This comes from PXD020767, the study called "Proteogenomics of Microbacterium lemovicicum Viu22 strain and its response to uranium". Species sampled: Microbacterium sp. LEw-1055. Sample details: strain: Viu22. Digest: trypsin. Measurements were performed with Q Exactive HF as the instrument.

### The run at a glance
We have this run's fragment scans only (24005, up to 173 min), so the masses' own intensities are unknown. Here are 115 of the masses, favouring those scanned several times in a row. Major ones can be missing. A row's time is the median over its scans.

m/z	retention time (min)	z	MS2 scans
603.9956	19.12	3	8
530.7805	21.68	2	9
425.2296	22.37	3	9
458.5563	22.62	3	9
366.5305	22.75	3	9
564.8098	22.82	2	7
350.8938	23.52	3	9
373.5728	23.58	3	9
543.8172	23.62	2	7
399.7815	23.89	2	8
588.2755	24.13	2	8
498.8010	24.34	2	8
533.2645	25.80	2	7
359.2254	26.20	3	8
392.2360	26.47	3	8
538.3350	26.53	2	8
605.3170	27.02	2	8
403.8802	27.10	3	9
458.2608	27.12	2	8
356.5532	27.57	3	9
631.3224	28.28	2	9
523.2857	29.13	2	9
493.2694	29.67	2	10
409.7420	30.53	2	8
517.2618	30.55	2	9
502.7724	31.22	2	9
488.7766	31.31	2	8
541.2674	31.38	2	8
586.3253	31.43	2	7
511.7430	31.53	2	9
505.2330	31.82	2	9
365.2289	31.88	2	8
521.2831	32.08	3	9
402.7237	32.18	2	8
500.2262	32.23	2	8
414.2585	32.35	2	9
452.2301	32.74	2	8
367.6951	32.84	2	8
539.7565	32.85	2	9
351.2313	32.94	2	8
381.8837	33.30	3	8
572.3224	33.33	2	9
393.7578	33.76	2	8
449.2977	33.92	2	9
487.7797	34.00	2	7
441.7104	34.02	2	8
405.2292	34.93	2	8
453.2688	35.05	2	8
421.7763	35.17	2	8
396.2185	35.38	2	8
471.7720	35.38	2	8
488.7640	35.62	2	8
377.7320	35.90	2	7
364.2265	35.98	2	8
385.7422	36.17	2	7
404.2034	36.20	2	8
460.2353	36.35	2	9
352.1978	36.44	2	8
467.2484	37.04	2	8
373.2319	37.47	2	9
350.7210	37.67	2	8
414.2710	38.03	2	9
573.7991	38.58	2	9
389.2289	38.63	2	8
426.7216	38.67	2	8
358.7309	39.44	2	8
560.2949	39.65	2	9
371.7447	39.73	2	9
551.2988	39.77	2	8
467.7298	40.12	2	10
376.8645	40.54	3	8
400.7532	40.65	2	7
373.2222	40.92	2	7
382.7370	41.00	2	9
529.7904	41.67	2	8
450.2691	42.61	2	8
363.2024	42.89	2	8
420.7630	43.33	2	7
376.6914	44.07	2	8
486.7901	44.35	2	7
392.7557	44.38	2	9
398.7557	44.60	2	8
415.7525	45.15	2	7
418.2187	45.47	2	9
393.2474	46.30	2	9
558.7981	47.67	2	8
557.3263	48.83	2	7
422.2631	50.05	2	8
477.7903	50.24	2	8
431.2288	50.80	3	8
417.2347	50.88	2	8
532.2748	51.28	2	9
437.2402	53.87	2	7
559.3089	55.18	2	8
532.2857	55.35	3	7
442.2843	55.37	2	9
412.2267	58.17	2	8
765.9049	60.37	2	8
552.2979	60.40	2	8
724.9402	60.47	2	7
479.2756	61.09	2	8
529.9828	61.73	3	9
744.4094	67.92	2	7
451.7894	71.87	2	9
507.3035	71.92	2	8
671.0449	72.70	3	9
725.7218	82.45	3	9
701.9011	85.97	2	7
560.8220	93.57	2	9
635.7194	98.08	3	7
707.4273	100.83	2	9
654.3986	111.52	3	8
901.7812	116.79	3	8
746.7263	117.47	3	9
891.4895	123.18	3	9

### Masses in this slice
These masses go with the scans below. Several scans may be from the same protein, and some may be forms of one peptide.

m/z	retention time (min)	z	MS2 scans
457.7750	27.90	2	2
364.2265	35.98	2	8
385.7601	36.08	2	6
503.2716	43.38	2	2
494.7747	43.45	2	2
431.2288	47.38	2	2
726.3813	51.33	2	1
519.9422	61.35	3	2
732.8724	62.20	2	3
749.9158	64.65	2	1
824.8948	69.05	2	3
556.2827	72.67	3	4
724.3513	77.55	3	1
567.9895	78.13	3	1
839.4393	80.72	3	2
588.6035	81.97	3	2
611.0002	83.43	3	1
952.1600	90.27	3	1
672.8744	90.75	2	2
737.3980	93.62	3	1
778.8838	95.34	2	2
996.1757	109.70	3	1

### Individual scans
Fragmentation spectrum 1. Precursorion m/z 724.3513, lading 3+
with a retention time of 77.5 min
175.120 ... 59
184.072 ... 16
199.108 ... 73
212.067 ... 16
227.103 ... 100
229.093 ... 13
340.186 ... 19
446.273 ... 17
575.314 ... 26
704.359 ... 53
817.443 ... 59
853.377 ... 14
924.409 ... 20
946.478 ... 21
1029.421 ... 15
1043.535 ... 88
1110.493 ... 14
Marked peaks: 175.120 -> y1, 446.273 -> y4, 575.314 -> y5, 704.359 -> y6, 817.443 -> y7, 946.478 -> y8, 1043.535 -> y9, 229.093 -> b2, 212.067 -> b2-NH3, 924.409 -> b8-H2O, 1110.493 -> b10-H2O, 199.108 -> int. PE-CO, 227.103 -> int. PE, 340.186 -> int. PEL
Match: NNLSNHFDSVPELEESLAR
Confidence in the match: very high

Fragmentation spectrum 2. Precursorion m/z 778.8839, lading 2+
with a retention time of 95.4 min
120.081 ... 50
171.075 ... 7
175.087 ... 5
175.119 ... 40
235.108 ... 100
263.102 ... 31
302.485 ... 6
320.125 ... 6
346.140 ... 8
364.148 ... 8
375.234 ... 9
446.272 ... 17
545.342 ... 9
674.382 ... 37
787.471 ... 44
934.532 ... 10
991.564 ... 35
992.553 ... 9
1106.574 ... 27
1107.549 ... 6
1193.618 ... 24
Marked peaks: 175.119 -> y1, 375.234 -> y3, 446.272 -> y4, 545.342 -> y5, 674.382 -> y6, 787.471 -> y7, 934.532 -> y8, 991.564 -> y9, 1106.574 -> y10, 1193.618 -> y11, 263.102 -> b2, 364.148 -> b3, 346.140 -> b3-H2O, 235.108 -> a2, 320.125 -> int. DGF, 120.081 -> imm(F)
Match: DFTSDGFIEVATVR
Confidence in the match: very high

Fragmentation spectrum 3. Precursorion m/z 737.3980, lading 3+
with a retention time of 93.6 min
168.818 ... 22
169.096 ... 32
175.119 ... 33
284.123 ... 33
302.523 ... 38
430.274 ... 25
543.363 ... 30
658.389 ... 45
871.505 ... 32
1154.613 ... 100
Marked peaks: 175.119 -> y1, 430.274 -> y4, 543.363 -> y5, 658.389 -> y6, 871.505 -> y8, 1154.613 -> y11, 169.096 -> int. PA, 284.123 -> int. PAD
Match: VTQGDLTIEVPADNVDLVGVR
Confidence in the match: high

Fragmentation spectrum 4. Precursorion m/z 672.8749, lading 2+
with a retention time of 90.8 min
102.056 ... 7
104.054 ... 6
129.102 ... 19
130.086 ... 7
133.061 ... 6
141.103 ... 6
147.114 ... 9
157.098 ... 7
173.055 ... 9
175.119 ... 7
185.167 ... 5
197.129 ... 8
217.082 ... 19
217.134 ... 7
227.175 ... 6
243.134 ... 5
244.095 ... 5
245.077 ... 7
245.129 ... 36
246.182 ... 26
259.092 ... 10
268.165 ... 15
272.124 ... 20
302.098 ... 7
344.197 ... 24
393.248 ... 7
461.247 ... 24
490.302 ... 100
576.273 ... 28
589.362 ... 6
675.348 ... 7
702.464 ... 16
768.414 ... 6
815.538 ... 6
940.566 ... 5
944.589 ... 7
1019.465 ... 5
Marked peaks: 147.114 -> y1, 246.182 -> y2, 393.248 -> y3, 490.302 -> y4, 589.362 -> y5, 702.464 -> y6, 815.538 -> y7, 944.589 -> y8, 157.098 -> b2, 272.124 -> b3, 130.086 -> y1-NH3, 129.102 -> a2, 173.055 -> int. GD, 197.129 -> int. VP, 217.082 -> int. DE-CO, 217.134 -> int. PF-CO, 227.175 -> int. IL, 243.134 -> int. EI, 245.077 -> int. DE, 245.129 -> int. PF, 259.092 -> int. EE, 302.098 -> int. GDE, 344.197 -> int. VPF, 102.056 -> imm(E)
Match: VGDEEILVPFVK
Confidence in the match: very high

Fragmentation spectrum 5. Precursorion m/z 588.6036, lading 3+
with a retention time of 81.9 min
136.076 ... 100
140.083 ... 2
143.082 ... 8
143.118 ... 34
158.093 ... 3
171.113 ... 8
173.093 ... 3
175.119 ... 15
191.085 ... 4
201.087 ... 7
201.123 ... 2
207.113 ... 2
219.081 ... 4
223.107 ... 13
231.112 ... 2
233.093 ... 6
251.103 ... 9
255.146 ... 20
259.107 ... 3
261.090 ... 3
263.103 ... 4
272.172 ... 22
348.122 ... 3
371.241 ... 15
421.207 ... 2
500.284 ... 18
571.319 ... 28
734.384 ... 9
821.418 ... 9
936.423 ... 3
Marked peaks: 175.119 -> y1, 272.172 -> y2, 371.241 -> y3, 500.284 -> y4, 571.319 -> y5, 734.384 -> y6, 821.418 -> y7, 171.113 -> b2, 421.207 -> b4, 158.093 -> y1-NH3, 255.146 -> y2-NH3, 143.118 -> a2, 173.093 -> int. AE-CO, 191.085 -> int. SM-CO, 201.087 -> int. AE, 219.081 -> int. SM, 223.107 -> int. YS-CO, 233.093 -> int. YS-H2O, 251.103 -> int. YS, 261.090 -> int. ME, 263.103 -> int. FD, 348.122 -> int. SME, 136.076 -> imm(Y)
Match: AVYSMEFDSYAEVPR
Confidence in the match: very high

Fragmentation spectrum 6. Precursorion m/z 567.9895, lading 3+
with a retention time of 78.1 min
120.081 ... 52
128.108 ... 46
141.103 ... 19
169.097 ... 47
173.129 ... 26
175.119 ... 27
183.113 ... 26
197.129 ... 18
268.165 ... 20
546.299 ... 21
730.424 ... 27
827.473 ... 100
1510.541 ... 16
Marked peaks: 175.119 -> y1, 546.299 -> y5, 730.424 -> y7, 827.473 -> y8, 183.113 -> b2-H2O, 173.129 -> a2, 141.103 -> int. PA-CO, 169.097 -> int. PA, 120.081 -> imm(F)
Match: VTEFLTAIPAIGEGKR
Confidence in the match: high

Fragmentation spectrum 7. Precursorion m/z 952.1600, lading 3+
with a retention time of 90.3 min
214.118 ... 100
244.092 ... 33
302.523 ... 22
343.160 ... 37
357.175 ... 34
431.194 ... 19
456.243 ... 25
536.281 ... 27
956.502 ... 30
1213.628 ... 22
Marked peaks: 956.502 -> y11, 214.118 -> b2, 343.160 -> b3, 456.243 -> b4, 244.092 -> int. NE, 357.175 -> int. NEL, 431.194 -> int. PFAD
Match: VNELISYTPFADYKGSLPAAANGGVTAK
Confidence in the match: low

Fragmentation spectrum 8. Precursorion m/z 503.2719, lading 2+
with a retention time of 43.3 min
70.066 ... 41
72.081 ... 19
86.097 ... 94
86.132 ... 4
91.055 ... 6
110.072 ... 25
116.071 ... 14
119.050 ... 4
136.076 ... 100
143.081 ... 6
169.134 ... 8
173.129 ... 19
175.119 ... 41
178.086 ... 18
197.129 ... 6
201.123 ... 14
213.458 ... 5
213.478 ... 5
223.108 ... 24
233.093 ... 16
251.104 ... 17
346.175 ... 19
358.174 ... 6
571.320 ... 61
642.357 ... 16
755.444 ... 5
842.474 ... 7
Marked peaks: 175.119 -> y1, 571.320 -> y5, 642.357 -> y6, 755.444 -> y7, 842.474 -> y8, 251.104 -> b2, 358.174 -> y3-NH3, 233.093 -> b2-H2O, 346.175 -> b3-H2O, 223.108 -> a2, 169.134 -> int. PV-CO, 173.129 -> int. SL-CO, 197.129 -> int. PV, 201.123 -> int. SL, 70.066 -> imm(P), 72.081 -> imm(V), 86.097 -> imm(L/I), 136.076 -> imm(Y)
Match: YSLAPVAER
Confidence in the match: very high

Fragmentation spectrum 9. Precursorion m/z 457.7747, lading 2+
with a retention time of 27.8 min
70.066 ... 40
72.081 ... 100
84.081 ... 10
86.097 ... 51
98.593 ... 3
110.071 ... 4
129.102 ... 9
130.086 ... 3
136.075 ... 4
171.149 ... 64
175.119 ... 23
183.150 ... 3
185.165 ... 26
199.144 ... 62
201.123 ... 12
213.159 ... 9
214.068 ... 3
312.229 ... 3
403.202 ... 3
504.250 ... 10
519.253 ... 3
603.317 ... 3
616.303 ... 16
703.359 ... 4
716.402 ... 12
Marked peaks: 175.119 -> y1, 403.202 -> y4, 504.250 -> y5, 603.317 -> y6, 716.402 -> y7, 199.144 -> b2, 312.229 -> b3, 171.149 -> a2, 185.165 -> int. VL-CO, 201.123 -> int. VT, 213.159 -> int. VL, 72.081 -> imm(V), 86.097 -> imm(L/I)
Match: VVLVTGGNR
Confidence in the match: very high

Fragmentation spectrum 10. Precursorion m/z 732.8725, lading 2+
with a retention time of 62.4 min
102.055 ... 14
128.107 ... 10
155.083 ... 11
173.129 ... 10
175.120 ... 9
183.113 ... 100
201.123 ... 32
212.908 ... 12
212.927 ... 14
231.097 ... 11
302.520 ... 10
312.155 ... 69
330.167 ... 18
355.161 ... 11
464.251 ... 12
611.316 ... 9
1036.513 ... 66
Marked peaks: 464.251 -> y4, 611.316 -> y5, 1036.513 -> y10, 201.123 -> b2, 330.167 -> b3, 183.113 -> b2-H2O, 312.155 -> b3-H2O, 173.129 -> a2, 155.083 -> int. PG, 231.097 -> int. TE, 355.161 -> int. PGEA, 102.055 -> imm(E)
Match: VTEVPGEAAFYGPK
Confidence in the match: high

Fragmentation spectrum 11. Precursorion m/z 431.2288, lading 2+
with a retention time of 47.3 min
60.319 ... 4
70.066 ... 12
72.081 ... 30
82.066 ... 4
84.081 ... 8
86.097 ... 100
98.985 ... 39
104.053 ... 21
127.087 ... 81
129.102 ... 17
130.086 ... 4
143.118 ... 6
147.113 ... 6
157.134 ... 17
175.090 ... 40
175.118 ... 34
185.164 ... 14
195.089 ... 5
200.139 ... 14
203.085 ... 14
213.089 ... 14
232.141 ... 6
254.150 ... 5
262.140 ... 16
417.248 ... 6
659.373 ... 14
Marked peaks: 175.118 -> y1, 417.248 -> y3, 659.373 -> y5, 203.085 -> b2, 175.090 -> a2, 86.097 -> imm(L/I), 104.053 -> imm(M)
Match: AMELLER
Confidence in the match: moderate

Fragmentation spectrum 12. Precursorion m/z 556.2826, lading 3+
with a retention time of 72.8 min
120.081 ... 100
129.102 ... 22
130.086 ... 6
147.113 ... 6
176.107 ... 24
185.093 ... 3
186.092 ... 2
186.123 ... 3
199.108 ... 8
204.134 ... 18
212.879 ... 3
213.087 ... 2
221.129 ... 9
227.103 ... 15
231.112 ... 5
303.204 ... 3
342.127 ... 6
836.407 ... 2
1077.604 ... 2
Marked peaks: 147.113 -> y1, 204.134 -> y2, 303.204 -> y3, 836.407 -> y8, 1077.604 -> y10, 129.102 -> y1-H2O, 130.086 -> y1-NH3, 186.123 -> y2-H2O, 231.112 -> b2-H2O, 221.129 -> a2, 185.093 -> int. DP-CO, 199.108 -> int. PE-CO, 213.087 -> int. DP, 227.103 -> int. PE, 342.127 -> int. DPE, 120.081 -> imm(F)
Match: FTDPEIKEAFDAVGK
Confidence in the match: high

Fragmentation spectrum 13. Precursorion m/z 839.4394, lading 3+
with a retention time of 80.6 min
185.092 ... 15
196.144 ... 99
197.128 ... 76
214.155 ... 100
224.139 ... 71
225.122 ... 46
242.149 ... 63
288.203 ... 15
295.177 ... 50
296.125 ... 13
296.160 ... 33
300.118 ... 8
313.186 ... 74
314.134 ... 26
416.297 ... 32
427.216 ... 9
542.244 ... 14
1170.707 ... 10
Marked peaks: 416.297 -> y3, 1170.707 -> y9, 242.149 -> b2, 313.186 -> b3, 224.139 -> b2-H2O, 225.122 -> b2-NH3, 295.177 -> b3-H2O, 296.160 -> b3-NH3, 214.155 -> a2, 185.092 -> int. PS, 296.125 -> int. PSE-H2O, 314.134 -> int. PSE, 427.216 -> int. PSEL, 542.244 -> int. PSELD
Match: QLAPSELDTFEDQRLVEELRK
Confidence in the match: low

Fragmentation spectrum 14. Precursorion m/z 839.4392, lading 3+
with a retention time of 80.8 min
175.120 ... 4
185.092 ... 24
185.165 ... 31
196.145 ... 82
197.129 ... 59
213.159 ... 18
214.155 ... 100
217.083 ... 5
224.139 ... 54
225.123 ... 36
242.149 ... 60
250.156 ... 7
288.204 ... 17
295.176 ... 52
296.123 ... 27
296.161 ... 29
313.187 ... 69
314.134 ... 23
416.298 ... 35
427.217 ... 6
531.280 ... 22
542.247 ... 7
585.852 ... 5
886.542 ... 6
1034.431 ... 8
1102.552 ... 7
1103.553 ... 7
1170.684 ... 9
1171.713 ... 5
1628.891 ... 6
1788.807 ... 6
Marked peaks: 416.298 -> y3, 886.542 -> y7, 1170.684 -> y9, 585.852 -> y9 2+, 242.149 -> b2, 313.187 -> b3, 1102.552 -> b10, 224.139 -> b2-H2O, 225.123 -> b2-NH3, 295.176 -> b3-H2O, 296.161 -> b3-NH3, 214.155 -> a2, 185.092 -> int. PS, 185.165 -> int. LV-CO, 213.159 -> int. LV, 217.083 -> int. SE, 296.123 -> int. PSE-H2O, 314.134 -> int. PSE, 427.217 -> int. PSEL, 542.247 -> int. PSELD, 1103.553 -> b10 13C
Match: QLAPSELDTFEDQRLVEELRK
Confidence in the match: high

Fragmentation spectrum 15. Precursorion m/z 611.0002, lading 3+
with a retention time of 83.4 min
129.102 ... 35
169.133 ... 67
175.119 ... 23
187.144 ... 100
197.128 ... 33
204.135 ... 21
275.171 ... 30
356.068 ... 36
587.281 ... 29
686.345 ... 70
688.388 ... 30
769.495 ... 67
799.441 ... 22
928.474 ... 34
Marked peaks: 204.135 -> y2, 275.171 -> y3, 688.388 -> y8, 587.281 -> b5, 686.345 -> b6, 799.441 -> b7, 928.474 -> b8, 129.102 -> y1-H2O
Match: SRVDEVIELTGIGSVAGK isolated at M+1
Confidence in the match: high

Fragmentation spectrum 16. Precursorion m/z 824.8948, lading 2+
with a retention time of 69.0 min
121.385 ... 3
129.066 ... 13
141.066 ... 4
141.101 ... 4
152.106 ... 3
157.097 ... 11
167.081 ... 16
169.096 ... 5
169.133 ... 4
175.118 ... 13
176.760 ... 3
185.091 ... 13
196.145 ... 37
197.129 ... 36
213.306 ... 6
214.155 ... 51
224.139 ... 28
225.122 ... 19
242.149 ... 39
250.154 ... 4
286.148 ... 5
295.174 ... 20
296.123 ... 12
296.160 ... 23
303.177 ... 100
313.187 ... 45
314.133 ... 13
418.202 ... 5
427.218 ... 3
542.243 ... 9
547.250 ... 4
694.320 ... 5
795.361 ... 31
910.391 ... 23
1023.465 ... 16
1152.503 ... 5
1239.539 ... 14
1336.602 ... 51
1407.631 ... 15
Marked peaks: 175.118 -> y1, 303.177 -> y2, 418.202 -> y3, 547.250 -> y4, 694.320 -> y5, 795.361 -> y6, 910.391 -> y7, 1023.465 -> y8, 1152.503 -> y9, 1239.539 -> y10, 1336.602 -> y11, 1407.631 -> y12, 242.149 -> b2, 313.187 -> b3, 286.148 -> y2-NH3, 224.139 -> b2-H2O, 225.122 -> b2-NH3, 295.174 -> b3-H2O, 296.160 -> b3-NH3, 214.155 -> a2, 141.101 -> int. AP-CO, 157.097 -> int. PS-CO, 167.081 -> int. PS-H2O, 169.096 -> int. AP, 185.091 -> int. PS, 296.123 -> int. PSE-H2O, 314.133 -> int. PSE, 427.218 -> int. PSEL, 542.243 -> int. PSELD
Match: QLAPSELDTFEDQR
Confidence in the match: very high

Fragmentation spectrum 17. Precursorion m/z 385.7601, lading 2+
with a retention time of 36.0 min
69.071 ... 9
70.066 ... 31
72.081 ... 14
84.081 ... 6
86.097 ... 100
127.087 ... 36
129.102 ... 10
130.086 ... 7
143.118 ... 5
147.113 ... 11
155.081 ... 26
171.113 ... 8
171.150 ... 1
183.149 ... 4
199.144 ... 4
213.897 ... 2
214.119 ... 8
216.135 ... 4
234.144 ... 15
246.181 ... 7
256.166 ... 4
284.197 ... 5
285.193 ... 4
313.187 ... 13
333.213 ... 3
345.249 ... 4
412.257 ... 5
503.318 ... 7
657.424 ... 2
Marked peaks: 147.113 -> y1, 246.181 -> y2, 657.424 -> y7, 284.197 -> b3, 412.257 -> b5, 129.102 -> y1-H2O, 130.086 -> y1-NH3, 143.118 -> int. AV-CO, 171.113 -> int. AV, 72.081 -> imm(V), 84.081 -> imm(K-NH3), 86.097 -> imm(L/I)
Match: LAVAGIVK
Confidence in the match: high
Other candidates: IGGVVVVK, very low
More than one peptide fits the precursor and some of the fragments.

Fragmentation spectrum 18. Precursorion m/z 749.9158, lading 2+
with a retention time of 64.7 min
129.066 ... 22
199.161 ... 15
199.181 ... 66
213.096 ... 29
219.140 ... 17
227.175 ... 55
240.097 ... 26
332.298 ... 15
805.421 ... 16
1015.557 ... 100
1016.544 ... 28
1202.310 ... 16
Marked peaks: 805.421 -> y8, 1015.557 -> y10, 227.175 -> b2, 199.181 -> a2
Match: ILEQPLSTLSGGQR
Confidence in the match: low

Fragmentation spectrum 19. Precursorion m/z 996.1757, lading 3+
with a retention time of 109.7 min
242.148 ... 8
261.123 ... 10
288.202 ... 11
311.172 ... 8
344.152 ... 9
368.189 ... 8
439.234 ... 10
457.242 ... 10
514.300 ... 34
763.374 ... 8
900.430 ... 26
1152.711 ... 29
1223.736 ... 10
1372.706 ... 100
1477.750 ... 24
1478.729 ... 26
Marked peaks: 763.374 -> y7, 900.430 -> y8, 1372.706 -> y12, 344.152 -> b5, 457.242 -> b6, 439.234 -> b6-H2O, 242.148 -> int. IQ, 261.123 -> int. PY
Match: AGAGSLAGAFGIQDDLAVPYLVHMGTQAQK
Confidence in the match: low

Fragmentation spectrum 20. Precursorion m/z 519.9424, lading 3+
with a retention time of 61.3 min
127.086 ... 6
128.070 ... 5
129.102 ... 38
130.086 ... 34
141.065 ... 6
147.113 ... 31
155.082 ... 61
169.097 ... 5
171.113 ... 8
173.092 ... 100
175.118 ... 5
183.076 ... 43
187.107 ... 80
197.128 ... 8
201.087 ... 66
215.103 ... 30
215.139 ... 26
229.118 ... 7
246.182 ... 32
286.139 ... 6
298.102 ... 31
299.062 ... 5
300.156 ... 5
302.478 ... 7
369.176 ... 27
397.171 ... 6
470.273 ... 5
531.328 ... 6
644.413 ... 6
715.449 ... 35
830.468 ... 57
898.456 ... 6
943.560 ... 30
Marked peaks: 147.113 -> y1, 246.182 -> y2, 531.328 -> y4, 644.413 -> y5, 715.449 -> y6, 830.468 -> y7, 943.560 -> y8, 201.087 -> b2, 129.102 -> y1-H2O, 130.086 -> y1-NH3, 183.076 -> b2-H2O, 298.102 -> b3-H2O, 397.171 -> b4-H2O, 173.092 -> a2, 171.113 -> int. VA, 187.107 -> int. DV-CO, 215.103 -> int. DV, 229.118 -> int. ID, 286.139 -> int. ADV, 300.156 -> int. VAE, 470.273 -> int. ALRE
Match: EADVAEIDALREVK
Confidence in the match: very high

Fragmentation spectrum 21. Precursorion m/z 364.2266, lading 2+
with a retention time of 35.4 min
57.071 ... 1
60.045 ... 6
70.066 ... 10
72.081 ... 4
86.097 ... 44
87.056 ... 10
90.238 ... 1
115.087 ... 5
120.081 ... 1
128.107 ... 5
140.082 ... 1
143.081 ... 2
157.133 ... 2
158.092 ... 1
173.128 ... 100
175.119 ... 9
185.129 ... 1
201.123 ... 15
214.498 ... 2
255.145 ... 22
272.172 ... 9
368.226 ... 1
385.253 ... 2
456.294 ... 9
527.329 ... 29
Marked peaks: 175.119 -> y1, 272.172 -> y2, 385.253 -> y3, 456.294 -> y4, 527.329 -> y5, 201.123 -> b2, 158.092 -> y1-NH3, 255.145 -> y2-NH3, 368.226 -> y3-NH3, 60.045 -> a1, 173.128 -> a2, 115.087 -> int. AA-CO, 143.081 -> int. AA, 157.133 -> int. LA-CO, 185.129 -> int. LA, 70.066 -> imm(P), 86.097 -> imm(L/I)
Match: SLAALPR
Confidence in the match: very high

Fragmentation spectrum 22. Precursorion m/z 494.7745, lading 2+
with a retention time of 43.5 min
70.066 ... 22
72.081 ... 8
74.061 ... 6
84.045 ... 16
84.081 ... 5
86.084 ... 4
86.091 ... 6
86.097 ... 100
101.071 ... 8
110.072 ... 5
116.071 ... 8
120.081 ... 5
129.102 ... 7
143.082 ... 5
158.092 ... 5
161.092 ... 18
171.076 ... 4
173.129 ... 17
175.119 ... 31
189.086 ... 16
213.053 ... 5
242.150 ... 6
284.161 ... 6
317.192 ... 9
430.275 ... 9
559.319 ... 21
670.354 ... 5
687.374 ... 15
Marked peaks: 175.119 -> y1, 317.192 -> y3, 430.275 -> y4, 559.319 -> y5, 687.374 -> y6, 189.086 -> b2, 158.092 -> y1-NH3, 670.354 -> y6-NH3, 171.076 -> b2-H2O, 284.161 -> b3-H2O, 74.061 -> a1, 161.092 -> a2, 143.082 -> int. AA, 242.150 -> int. LQ, 84.045 -> imm(E-H2O), 86.097 -> imm(L/I), 101.071 -> imm(Q)
Match: TSLQELAAR
Confidence in the match: high
Other candidates: TSLQEIAAR, very low
Mass alone cannot separate the I and L versions.

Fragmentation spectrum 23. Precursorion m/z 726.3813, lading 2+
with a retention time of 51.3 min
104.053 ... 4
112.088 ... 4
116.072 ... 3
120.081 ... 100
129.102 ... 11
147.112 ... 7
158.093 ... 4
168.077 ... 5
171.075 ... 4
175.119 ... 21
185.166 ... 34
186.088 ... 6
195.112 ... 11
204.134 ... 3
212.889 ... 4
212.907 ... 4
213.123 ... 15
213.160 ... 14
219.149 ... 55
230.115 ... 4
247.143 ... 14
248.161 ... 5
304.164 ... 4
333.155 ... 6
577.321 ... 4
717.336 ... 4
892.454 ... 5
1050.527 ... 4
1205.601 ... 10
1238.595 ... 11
Marked peaks: none
Match: unknown

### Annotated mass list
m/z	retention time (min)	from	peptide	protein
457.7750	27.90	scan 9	VVLVTGGNR	Beta-ketoacyl-ACP reductase (A0ACD4BAD6)
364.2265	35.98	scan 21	SLAALPR	-
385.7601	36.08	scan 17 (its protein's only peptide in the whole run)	LAVAGIVK	GTP-binding protein (A0A2T7WF41) (rests on one peptide)
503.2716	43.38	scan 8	YSLAPVAER	-
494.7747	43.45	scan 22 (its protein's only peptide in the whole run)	TSLQELAAR	rnc (rests on one peptide)
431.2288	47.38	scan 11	AMELLER (uncertain)	-
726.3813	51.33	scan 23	unknown	-
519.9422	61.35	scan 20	EADVAEIDALREVK	-
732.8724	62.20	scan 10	VTEVPGEAAFYGPK	-
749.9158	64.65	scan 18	ILEQPLSTLSGGQR (uncertain)	-
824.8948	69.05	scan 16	QLAPSELDTFEDQR	rpmC
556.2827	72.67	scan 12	FTDPEIKEAFDAVGK	-
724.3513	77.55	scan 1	NNLSNHFDSVPELEESLAR	-
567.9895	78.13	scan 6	VTEFLTAIPAIGEGKR	-
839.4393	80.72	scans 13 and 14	QLAPSELDTFEDQRLVEELRK	rpmC
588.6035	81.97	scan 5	AVYSMEFDSYAEVPR	-
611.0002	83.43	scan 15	SRVDEVIELTGIGSVAGK isolated at M+1	-
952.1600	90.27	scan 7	VNELISYTPFADYKGSLPAAANGGVTAK (uncertain)	-
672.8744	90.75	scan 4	VGDEEILVPFVK	-
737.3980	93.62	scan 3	VTQGDLTIEVPADNVDLVGVR	-
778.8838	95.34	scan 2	DFTSDGFIEVATVR	-
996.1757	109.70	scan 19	AGAGSLAGAFGIQDDLAVPYLVHMGTQAQK (uncertain)	-

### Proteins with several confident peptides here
- Scans 14 and 16: 2 peptides of Large ribosomal subunit protein uL29 (rpmC, A0A147EWG0, Microbacterium testaceum). These scans cover residues 7-27 of its 104 residues. Scan 13 may belong here too.